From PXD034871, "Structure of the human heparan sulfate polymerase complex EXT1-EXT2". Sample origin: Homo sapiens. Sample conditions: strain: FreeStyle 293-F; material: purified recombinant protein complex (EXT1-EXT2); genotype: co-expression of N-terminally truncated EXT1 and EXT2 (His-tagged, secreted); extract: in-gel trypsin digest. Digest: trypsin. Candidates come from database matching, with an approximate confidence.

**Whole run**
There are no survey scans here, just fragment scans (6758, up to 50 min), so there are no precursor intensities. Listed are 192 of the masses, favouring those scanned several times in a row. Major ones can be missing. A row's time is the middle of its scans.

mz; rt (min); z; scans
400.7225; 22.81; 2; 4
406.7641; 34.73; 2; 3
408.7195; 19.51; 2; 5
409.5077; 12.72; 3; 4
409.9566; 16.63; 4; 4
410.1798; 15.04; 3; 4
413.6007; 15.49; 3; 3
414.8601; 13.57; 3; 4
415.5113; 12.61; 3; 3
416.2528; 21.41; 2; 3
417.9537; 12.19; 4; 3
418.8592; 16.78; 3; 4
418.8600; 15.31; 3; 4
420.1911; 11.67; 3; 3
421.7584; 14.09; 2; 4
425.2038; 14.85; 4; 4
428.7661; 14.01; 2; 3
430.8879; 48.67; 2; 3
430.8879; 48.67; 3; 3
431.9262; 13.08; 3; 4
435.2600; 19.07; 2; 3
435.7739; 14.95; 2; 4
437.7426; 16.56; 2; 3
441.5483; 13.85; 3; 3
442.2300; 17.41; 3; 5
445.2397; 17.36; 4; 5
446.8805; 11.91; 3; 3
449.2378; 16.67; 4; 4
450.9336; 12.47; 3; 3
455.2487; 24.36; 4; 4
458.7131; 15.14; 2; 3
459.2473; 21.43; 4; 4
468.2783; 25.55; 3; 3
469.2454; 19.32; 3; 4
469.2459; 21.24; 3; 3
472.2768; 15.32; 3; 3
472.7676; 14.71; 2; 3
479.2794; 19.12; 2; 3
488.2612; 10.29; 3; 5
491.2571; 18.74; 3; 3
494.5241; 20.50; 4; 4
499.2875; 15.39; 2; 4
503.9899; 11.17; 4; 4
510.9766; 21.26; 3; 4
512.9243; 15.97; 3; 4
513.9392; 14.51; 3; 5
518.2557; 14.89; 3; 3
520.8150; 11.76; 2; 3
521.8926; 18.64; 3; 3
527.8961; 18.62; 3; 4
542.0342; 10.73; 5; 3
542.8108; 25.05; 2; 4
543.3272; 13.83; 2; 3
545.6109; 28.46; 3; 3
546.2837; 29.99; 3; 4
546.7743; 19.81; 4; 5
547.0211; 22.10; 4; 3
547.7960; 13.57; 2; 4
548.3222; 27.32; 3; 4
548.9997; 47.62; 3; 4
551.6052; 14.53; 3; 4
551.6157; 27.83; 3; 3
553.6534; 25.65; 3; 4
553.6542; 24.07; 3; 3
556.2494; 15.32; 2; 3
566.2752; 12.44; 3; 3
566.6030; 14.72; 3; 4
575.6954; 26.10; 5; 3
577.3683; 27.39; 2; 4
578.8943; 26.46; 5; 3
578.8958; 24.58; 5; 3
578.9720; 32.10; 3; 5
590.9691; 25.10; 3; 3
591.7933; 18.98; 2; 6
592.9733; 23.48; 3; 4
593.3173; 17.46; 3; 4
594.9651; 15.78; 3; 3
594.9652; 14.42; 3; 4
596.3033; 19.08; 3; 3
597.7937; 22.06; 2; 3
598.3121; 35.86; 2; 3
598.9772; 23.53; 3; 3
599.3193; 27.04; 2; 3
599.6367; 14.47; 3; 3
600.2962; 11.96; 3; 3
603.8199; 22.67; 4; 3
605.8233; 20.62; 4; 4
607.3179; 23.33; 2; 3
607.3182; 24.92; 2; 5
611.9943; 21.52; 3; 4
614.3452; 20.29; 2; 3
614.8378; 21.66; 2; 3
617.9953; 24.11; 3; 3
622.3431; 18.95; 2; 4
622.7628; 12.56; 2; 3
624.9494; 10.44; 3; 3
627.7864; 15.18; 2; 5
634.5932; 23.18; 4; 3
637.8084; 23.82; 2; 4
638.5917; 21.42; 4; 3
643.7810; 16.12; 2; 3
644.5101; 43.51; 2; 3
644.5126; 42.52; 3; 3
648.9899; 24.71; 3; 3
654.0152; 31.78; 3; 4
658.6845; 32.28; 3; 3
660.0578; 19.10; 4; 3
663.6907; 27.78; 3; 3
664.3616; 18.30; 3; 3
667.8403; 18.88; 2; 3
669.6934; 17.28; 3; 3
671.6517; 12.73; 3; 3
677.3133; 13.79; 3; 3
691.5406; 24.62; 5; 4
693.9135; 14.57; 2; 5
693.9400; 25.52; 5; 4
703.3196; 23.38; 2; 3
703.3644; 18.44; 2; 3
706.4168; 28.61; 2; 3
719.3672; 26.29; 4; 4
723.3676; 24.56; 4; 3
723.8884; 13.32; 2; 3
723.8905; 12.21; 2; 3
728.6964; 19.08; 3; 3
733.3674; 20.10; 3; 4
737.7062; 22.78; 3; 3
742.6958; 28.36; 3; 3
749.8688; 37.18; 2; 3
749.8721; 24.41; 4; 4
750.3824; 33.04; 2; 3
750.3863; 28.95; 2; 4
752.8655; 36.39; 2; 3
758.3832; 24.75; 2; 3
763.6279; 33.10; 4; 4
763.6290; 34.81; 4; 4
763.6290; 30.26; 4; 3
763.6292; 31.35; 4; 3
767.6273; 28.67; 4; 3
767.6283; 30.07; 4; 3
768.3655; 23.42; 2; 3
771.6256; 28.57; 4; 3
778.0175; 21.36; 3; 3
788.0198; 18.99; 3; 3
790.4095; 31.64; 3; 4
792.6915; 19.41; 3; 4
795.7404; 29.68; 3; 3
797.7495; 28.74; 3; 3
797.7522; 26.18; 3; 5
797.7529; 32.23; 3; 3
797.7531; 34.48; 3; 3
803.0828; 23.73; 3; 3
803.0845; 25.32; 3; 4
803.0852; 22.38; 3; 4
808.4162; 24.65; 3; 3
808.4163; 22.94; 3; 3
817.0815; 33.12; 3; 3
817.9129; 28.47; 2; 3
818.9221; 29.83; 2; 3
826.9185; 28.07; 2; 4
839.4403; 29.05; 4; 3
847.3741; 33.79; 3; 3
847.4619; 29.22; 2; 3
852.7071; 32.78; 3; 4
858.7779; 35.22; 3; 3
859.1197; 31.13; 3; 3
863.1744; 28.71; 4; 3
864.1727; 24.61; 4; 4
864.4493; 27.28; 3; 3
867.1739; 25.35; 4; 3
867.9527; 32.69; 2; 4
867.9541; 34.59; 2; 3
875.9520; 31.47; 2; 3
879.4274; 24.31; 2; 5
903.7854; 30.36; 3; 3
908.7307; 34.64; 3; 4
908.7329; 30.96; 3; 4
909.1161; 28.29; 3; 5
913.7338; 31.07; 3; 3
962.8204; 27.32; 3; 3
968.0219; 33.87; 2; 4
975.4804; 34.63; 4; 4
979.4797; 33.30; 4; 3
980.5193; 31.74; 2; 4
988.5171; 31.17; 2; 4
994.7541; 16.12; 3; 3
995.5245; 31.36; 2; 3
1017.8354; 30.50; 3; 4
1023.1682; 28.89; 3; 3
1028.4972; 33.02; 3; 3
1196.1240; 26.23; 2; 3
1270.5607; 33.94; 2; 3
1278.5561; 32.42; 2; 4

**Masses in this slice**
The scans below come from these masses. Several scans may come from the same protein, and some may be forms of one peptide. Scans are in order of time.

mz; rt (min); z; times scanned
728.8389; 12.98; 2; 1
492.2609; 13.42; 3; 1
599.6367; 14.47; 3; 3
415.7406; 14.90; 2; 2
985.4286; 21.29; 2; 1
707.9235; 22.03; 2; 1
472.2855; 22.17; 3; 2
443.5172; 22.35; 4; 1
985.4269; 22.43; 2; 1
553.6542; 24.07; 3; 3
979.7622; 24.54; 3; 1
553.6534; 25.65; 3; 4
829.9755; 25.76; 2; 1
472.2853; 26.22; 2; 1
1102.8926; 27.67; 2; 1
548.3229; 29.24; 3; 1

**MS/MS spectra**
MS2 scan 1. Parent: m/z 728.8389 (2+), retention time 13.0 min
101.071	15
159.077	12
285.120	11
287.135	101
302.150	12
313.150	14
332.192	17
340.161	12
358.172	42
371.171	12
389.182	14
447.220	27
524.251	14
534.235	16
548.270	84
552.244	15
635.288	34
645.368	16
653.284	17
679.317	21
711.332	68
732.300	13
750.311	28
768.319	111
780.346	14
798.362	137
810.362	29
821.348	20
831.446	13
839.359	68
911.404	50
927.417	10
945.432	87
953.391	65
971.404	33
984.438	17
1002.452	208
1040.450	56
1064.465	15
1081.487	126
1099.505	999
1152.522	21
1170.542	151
Peptide matches:
  TGQAPGFSYTDANK - near certain
From: Cytochrome c (CYCS, P62894, Bos taurus), a common contaminant
Fragment annotation: 332.192 [y3] | 447.220 [y4] | 548.270 [y5] | 711.332 [y6] | 798.362 [y7] | 945.432 [y8] | 1002.452 [y9] | 1099.505 [y10] | 1170.542 [y11] | 159.077 [b2] | 287.135 [b3] | 358.172 [b4] | 780.346 [y7-H2O] | 927.417 [y8-H2O] | 984.438 [y9-H2O] | 1081.487 [y10-H2O] | 1152.522 [y11-H2O] | 340.161 [b4-H2O] | 302.150 [internal PGF] | 389.182 [internal PGFS] | 552.244 [internal PGFSY] | 101.071 [Q immonium]

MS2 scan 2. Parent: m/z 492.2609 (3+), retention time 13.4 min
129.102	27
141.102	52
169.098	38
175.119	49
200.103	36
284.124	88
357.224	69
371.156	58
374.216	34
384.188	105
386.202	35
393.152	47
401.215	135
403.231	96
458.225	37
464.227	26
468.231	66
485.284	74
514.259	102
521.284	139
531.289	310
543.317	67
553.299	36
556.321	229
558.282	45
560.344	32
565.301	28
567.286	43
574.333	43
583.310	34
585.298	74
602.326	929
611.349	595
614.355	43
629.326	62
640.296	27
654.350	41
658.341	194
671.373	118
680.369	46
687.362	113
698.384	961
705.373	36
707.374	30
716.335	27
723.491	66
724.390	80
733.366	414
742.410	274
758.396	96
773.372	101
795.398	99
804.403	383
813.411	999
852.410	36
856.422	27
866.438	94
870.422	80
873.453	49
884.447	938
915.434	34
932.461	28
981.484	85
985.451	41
Peptide matches: no peptide assigned

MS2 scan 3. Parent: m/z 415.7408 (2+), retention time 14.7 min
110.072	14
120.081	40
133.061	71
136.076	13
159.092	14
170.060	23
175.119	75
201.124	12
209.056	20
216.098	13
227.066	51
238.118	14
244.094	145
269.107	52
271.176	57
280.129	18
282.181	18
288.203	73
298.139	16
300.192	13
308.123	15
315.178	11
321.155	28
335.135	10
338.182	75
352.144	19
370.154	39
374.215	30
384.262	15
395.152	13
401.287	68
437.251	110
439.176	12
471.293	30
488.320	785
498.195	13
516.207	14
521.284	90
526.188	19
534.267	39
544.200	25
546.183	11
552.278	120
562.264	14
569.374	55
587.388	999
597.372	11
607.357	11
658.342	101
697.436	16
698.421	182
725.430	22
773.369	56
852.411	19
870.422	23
Peptide matches:
  DQVSILR - very likely
From: Exostosin-1 (EXT1, Q16394) (or a close relative)
Fragment annotation: 175.119 [y1] | 288.203 [y2] | 401.287 [y3] | 488.320 [y4] | 587.388 [y5] | 244.094 [b2] | 271.176 [y2-NH3] | 384.262 [y3-NH3] | 471.293 [y4-NH3] | 569.374 [y5-H2O] | 697.436 [y6-H2O] | 698.421 [y6-NH3] | 227.066 [b2-NH3] | 216.098 [a2] | 201.124 [internal SI] | 282.181 [internal VSI-H2O] | 300.192 [internal VSI]

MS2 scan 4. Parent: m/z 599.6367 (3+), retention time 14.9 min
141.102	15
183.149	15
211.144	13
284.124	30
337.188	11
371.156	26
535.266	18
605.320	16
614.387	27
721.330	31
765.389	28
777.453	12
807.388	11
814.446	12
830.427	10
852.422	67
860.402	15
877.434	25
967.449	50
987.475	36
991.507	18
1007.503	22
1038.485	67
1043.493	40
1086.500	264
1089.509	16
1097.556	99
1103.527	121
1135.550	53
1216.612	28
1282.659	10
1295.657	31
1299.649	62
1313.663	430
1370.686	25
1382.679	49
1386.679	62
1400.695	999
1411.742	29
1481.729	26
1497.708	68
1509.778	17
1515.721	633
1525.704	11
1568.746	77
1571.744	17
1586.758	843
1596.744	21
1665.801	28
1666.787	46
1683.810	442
Peptide matches:
  ISPDAPLQC(cam)AEGPKGEK - toss-up
From: Collagen alpha-1(XVI) chain (COL16A1, Q07092), if the peptide is right
Fragment annotation: 1103.527 [y10] | 1216.612 [y11] | 1313.663 [y12] | 1683.810 [y16] | 1086.500 [y10-NH3] | 1295.657 [y12-H2O] | 1481.729 [y14-H2O] | 1665.801 [y16-H2O] | 1666.787 [y16-NH3] | 284.124 [internal PDA]

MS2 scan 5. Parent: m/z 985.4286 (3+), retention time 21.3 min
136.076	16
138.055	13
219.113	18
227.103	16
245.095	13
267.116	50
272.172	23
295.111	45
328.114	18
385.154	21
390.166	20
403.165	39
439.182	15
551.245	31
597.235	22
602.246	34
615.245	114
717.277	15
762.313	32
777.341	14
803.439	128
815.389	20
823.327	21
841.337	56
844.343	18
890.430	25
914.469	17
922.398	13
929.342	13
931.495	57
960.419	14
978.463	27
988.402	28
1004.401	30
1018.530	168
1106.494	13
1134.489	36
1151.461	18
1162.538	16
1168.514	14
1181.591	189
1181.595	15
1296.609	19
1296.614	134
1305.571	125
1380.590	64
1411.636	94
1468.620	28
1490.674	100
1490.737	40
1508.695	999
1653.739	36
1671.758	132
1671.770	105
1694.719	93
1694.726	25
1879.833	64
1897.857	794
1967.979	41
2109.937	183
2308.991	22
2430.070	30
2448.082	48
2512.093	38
Peptide matches:
  YMFPM(ox)GTPDPEYPDDYSQGGTRLDGK at M+1 - very likely
  YMFP(ox)MGTPDPEYPDDYSQGGTRLDGK at M+1 - long shot
From: Alkaline phosphatase, germ cell type (ALPG, P10696)
Fragment annotation (top candidate): 803.439 [y8] | 931.495 [y9] | 1018.530 [y10] | 1181.591 [y11] | 1296.614 [y12] | 1411.636 [y13] | 1508.695 [y14] | 1671.758 [y15] | 1897.857 [y17] | 2109.937 [y19] | 2512.093 [y23] | 295.111 [b2] | 844.343 [b7] | 914.469 [y9-NH3] | 1490.674 [y14-H2O] | 1653.739 [y15-H2O] | 1879.833 [y17-H2O] | 2448.082 [y23-CH4SO] | 267.116 [a2] | 227.103 [internal PE] | 245.095 [internal PM(ox)] | 328.114 [internal PDD] | 390.166 [internal PEY] | 403.165 [internal PM(ox)GT] | 439.182 [internal PDPE] | 602.246 [internal PDPEY] | 615.245 [internal PM(ox)GTPD] | 717.277 [internal PEYPDD] | 136.076 [Y immonium]

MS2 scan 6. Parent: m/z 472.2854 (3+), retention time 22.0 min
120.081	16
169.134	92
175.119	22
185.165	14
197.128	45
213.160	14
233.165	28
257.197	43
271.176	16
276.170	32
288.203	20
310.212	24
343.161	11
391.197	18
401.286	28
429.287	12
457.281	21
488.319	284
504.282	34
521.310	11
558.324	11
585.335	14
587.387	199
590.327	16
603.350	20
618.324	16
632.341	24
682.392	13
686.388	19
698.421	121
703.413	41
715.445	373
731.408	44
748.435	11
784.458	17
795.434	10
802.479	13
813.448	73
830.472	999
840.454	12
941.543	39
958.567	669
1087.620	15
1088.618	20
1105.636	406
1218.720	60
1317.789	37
Against scan 3, the neutral mass is about 584.37 Da heavier. Recurring here: that scan's y1, y2, y3, y4 and y5.
Peptide matches:
  PVLFKDQVSILR - near certain
From: Exostosin-1 (EXT1, Q16394)
Fragment annotation: 175.119 [y1] | 288.203 [y2] | 401.286 [y3] | 488.319 [y4] | 587.387 [y5] | 715.445 [y6] | 830.472 [y7] | 958.567 [y8] | 1105.636 [y9] | 1218.720 [y10] | 1317.789 [y11] | 197.128 [b2] | 310.212 [b3] | 457.281 [b4] | 271.176 [y2-NH3] | 698.421 [y6-NH3] | 813.448 [y7-NH3] | 941.543 [y8-NH3] | 1087.620 [y9-H2O] | 1088.618 [y9-NH3] | 682.392 [b6-H2O] | 169.134 [a2] | 429.287 [a4] | 185.165 [internal VL-CO] | 213.160 [internal VL] | 276.170 [internal FK] | 343.161 [internal DQV] | 391.197 [internal FKD] | 504.282 [internal LFKD] | 120.081 [F immonium]

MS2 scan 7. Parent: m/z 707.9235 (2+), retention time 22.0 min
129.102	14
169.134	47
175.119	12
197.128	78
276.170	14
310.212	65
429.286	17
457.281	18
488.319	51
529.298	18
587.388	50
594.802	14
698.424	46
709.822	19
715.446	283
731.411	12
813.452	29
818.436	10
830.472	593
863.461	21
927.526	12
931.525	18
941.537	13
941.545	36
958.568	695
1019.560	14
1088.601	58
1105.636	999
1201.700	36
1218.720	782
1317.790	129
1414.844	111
Same neutral mass as scan 6, in a different charge state and at about the same time. Recurring here: that scan's y4, y5, y6, y7, y8, y9, y10 and y11.
Peptide matches:
  PVLFKDQVSILR - near certain
From: Exostosin-1 (EXT1, Q16394)
Fragment annotation: 175.119 [y1] | 488.319 [y4] | 587.388 [y5] | 715.446 [y6] | 830.472 [y7] | 958.568 [y8] | 1105.636 [y9] | 1218.720 [y10] | 1317.790 [y11] | 197.128 [b2] | 310.212 [b3] | 457.281 [b4] | 927.526 [b8] | 698.424 [y6-NH3] | 813.452 [y7-NH3] | 941.545 [y8-NH3] | 1088.601 [y9-NH3] | 1201.700 [y10-NH3] | 169.134 [a2] | 429.286 [a4] | 1414.844 [precursor] | 276.170 [internal FK]

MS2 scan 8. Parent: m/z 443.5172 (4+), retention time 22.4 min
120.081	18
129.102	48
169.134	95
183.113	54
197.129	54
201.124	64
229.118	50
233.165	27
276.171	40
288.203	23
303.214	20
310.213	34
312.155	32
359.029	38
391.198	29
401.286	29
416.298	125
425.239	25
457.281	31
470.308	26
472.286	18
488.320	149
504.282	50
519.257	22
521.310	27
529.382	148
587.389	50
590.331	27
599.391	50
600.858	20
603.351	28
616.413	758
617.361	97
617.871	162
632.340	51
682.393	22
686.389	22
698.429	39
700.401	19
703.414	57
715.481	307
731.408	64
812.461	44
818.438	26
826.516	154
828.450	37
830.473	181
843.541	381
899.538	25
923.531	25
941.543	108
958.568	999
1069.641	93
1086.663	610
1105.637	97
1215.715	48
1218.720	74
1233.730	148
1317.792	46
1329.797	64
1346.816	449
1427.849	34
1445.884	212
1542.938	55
Peptide matches:
  LDPVLFKDQVSILRK - near certain
From: Exostosin-1 (EXT1, Q16394)
Fragment annotation: 303.214 [y2] | 416.298 [y3] | 529.382 [y4] | 616.413 [y5] | 715.481 [y6] | 843.541 [y7] | 958.568 [y8] | 1086.663 [y9] | 1233.730 [y10] | 1346.816 [y11] | 1445.884 [y12] | 1542.938 [y13] | 229.118 [b2] | 425.239 [b4] | 129.102 [y1-H2O] | 599.391 [y5-NH3] | 826.516 [y7-NH3] | 941.543 [y8-NH3] | 1069.641 [y9-NH3] | 1215.715 [y10-H2O] | 1329.797 [y11-NH3] | 201.124 [a2] | 169.134 [internal PV-CO] | 197.129 [internal PV] | 276.171 [internal FK] | 310.213 [internal PVL] | 312.155 [internal DPV] | 391.198 [internal FKD] | 457.281 [internal PVLF] | 470.308 [internal SILR] | 488.320 [internal VLFK] | 504.282 [internal LFKD] | 519.257 [internal FKDQ] | 700.401 [internal PVLFKD] | 120.081 [F immonium]

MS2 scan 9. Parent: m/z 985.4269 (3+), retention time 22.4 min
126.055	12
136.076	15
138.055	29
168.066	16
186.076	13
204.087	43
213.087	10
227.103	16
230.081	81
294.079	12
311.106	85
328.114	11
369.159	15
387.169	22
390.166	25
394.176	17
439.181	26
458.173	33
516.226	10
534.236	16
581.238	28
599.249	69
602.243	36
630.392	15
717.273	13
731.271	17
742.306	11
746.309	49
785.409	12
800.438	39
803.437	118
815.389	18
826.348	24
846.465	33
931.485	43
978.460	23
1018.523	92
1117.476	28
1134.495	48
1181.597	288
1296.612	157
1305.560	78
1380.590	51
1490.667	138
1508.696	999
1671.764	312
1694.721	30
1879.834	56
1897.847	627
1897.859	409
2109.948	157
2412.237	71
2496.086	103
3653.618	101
Peptide matches:
  YM(ox)FPMGTPDPEYPDDYSQGGTRLDGK at M+1 - very likely
From: Alkaline phosphatase, germ cell type (ALPG, P10696)
Fragment annotation: 803.437 [y8] | 931.485 [y9] | 1018.523 [y10] | 1181.597 [y11] | 1296.612 [y12] | 1508.696 [y14] | 1671.764 [y15] | 1897.859 [y17] | 2109.948 [y19] | 1134.495 [y21^2] | 2496.086 [y23] | 311.106 [b2] | 458.173 [b3] | 1490.667 [y14-H2O] | 1879.834 [y17-H2O] | 394.176 [b3-CH4SO] | 213.087 [internal PD] | 227.103 [internal PE] | 328.114 [internal PDD] | 387.169 [internal PMGT] | 390.166 [internal PEY] | 439.181 [internal PDPE] | 599.249 [internal PMGTPD] | 602.243 [internal PDPEY] | 717.273 [internal PEYPDD] | 136.076 [Y immonium]

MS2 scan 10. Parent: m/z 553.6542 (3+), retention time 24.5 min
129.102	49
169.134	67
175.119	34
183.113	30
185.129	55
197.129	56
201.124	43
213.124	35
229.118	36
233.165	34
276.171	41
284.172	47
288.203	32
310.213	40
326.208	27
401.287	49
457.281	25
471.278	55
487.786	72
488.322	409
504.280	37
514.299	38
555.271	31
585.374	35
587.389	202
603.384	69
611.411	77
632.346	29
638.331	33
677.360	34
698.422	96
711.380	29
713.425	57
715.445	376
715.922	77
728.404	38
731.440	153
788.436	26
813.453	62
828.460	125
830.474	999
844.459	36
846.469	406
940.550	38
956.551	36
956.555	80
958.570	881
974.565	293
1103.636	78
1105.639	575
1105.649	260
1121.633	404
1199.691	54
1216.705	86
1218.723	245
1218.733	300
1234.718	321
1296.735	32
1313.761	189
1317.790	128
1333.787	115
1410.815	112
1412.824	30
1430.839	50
Peptide matches: unidentified

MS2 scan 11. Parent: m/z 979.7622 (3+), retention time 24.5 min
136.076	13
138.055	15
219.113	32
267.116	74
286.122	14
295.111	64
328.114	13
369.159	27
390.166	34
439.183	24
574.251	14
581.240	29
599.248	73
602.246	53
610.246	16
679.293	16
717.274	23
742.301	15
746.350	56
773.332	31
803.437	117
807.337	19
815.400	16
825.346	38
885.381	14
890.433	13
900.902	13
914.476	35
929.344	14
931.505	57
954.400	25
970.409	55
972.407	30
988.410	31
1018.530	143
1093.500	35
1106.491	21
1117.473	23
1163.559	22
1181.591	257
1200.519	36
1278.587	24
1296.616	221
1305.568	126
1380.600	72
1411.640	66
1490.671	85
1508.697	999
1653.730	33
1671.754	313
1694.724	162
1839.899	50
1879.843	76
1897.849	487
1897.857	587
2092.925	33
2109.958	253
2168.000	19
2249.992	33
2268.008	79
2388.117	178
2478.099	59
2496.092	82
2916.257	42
Peptide matches:
  YMFPMGTPDPEYPDDYSQGGTRLDGK - near certain
From: Alkaline phosphatase, germ cell type (ALPG, P10696)
Fragment annotation: 803.437 [y8] | 931.505 [y9] | 1018.530 [y10] | 1181.591 [y11] | 1296.616 [y12] | 1411.640 [y13] | 1508.697 [y14] | 1671.754 [y15] | 900.902 [y16^2] | 1897.857 [y17] | 2109.958 [y19] | 2268.008 [y21] | 2496.092 [y23] | 295.111 [b2] | 914.476 [y9-NH3] | 1879.843 [y17-H2O] | 2092.925 [y19-NH3] | 2249.992 [y21-H2O] | 2478.099 [y23-H2O] | 267.116 [a2] | 286.122 [internal PMG] | 328.114 [internal PDD] | 390.166 [internal PEY] | 439.183 [internal PDPE] | 599.248 [internal PMGTPD] | 602.246 [internal PDPEY] | 717.274 [internal PEYPDD] | 136.076 [Y immonium]

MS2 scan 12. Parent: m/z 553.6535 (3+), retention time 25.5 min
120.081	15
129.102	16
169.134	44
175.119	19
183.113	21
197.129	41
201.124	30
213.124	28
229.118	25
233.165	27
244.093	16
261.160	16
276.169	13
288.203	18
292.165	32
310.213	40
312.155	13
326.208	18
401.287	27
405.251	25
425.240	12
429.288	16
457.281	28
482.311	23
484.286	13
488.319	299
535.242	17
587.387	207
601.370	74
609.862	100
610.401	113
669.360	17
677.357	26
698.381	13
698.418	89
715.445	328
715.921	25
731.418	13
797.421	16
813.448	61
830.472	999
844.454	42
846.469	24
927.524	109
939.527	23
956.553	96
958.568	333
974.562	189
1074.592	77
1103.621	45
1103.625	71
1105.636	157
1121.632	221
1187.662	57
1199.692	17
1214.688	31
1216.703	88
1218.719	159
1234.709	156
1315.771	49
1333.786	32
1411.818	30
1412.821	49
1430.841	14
Peptide matches: no peptide assigned

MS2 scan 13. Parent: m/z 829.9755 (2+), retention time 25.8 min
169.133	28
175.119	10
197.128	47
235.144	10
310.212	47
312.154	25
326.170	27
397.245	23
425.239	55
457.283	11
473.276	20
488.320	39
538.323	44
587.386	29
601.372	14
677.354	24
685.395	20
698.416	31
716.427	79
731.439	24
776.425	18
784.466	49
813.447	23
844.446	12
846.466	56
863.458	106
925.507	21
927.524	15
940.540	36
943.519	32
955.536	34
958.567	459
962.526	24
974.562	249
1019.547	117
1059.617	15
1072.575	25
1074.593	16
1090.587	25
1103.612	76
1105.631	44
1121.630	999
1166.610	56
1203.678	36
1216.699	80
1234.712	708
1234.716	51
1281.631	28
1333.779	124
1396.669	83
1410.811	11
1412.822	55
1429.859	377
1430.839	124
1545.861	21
Peptide matches: not identified

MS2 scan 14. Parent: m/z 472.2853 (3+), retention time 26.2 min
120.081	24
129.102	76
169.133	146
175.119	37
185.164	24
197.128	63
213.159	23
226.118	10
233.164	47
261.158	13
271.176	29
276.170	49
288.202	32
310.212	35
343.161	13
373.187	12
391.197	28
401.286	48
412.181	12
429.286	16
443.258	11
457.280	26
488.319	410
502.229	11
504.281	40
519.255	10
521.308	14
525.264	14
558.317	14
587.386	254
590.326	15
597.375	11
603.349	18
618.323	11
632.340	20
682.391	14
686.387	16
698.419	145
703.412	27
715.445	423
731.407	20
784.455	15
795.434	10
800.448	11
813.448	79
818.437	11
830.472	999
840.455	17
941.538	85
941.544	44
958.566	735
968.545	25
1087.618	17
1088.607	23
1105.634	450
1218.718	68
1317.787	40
Same precursor as scan 6, but 4 min later. Recurring here: that scan's y4, y5, y6, y7, y8, y9, y10 and y11.
Peptide matches:
  PVLFKDQVSILR - near certain
From: Exostosin-1 (EXT1, Q16394)
Fragment annotation: 175.119 [y1] | 288.202 [y2] | 401.286 [y3] | 488.319 [y4] | 587.386 [y5] | 715.445 [y6] | 830.472 [y7] | 958.566 [y8] | 1105.634 [y9] | 1218.718 [y10] | 1317.787 [y11] | 197.128 [b2] | 310.212 [b3] | 457.280 [b4] | 271.176 [y2-NH3] | 698.419 [y6-NH3] | 813.448 [y7-NH3] | 941.544 [y8-NH3] | 1087.618 [y9-H2O] | 1088.607 [y9-NH3] | 682.391 [b6-H2O] | 169.133 [a2] | 429.286 [a4] | 185.164 [internal VL-CO] | 213.159 [internal VL] | 233.164 [internal LF-CO] | 261.158 [internal LF] | 276.170 [internal FK] | 343.161 [internal DQV] | 391.197 [internal FKD] | 504.281 [internal LFKD] | 519.255 [internal FKDQ] | 120.081 [F immonium]

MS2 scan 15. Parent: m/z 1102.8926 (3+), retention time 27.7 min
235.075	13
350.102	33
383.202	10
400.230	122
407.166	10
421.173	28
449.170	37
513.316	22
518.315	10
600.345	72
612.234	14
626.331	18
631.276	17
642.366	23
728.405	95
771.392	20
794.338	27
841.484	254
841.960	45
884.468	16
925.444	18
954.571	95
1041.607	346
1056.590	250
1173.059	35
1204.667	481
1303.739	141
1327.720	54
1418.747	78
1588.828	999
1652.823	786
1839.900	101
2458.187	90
Peptide matches: no peptide assigned

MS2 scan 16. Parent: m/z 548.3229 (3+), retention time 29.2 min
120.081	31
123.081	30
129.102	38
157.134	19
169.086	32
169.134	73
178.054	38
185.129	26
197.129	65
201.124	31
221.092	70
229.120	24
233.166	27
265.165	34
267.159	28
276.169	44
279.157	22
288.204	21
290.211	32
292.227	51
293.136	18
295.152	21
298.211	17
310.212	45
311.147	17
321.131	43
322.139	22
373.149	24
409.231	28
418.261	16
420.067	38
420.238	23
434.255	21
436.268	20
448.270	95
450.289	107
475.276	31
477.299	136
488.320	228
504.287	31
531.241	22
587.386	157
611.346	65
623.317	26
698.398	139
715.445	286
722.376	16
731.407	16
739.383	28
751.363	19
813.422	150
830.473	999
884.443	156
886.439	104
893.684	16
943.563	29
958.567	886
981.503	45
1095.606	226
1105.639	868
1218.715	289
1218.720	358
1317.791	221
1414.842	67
Against scan 8, this peptide measures about 128.09 Da lighter. The peaks in common include scan 8's b2. Shifted by that mass: scan 8's y3 to 288.204 (y2 here), y5 to 488.320 (y4 here), y6 to 587.386 (y5 here), y7 to 715.445 (y6 here), y8 to 830.473 (y7 here).
Peptide matches:
  LDPVLFKDQVSILR - near certain
From: Exostosin-1 (EXT1, Q16394)
Fragment annotation: 288.204 [y2] | 488.320 [y4] | 587.386 [y5] | 715.445 [y6] | 830.473 [y7] | 958.567 [y8] | 1105.639 [y9] | 1218.720 [y10] | 1317.791 [y11] | 1414.842 [y12] | 229.120 [b2] | 201.124 [a2] | 169.134 [internal PV-CO] | 197.129 [internal PV] | 276.169 [internal FK] | 310.212 [internal PVL] | 120.081 [F immonium]

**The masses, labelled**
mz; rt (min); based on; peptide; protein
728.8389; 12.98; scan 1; TGQAPGFSYTDANK; CYCS of Bos taurus, a contaminant
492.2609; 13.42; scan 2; unknown; -
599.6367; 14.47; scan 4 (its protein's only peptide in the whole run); ISPDAPLQC(cam)AEGPKGEK (uncertain); COL16A1, if the peptide is right (rests on one peptide)
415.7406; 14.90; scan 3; DQVSILR; EXT1 (or a close relative)
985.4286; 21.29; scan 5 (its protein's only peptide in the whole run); YMFPM(ox)GTPDPEYPDDYSQGGTRLDGK at M+1 (site uncertain); ALPG (rests on one peptide)
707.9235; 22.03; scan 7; PVLFKDQVSILR; EXT1
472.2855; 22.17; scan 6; PVLFKDQVSILR; EXT1
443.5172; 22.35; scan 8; LDPVLFKDQVSILRK; EXT1
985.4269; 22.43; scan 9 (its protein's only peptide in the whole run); YM(ox)FPMGTPDPEYPDDYSQGGTRLDGK at M+1; ALPG (rests on one peptide)
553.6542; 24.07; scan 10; unknown; -
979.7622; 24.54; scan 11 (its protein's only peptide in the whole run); YMFPMGTPDPEYPDDYSQGGTRLDGK; ALPG (rests on one peptide)
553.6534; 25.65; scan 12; unknown; -
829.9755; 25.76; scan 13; unknown; -
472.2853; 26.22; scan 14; PVLFKDQVSILR; EXT1
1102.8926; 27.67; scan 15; unknown; -
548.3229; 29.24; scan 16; LDPVLFKDQVSILR; EXT1

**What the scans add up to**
- Scans 3, 6, 7, 8, 14 and 16: 4 peptides of Exostosin-1 (EXT1, Q16394). These scans cover residues 724-738 of its 746 residues. 1 of the peptides could also come from a close relative.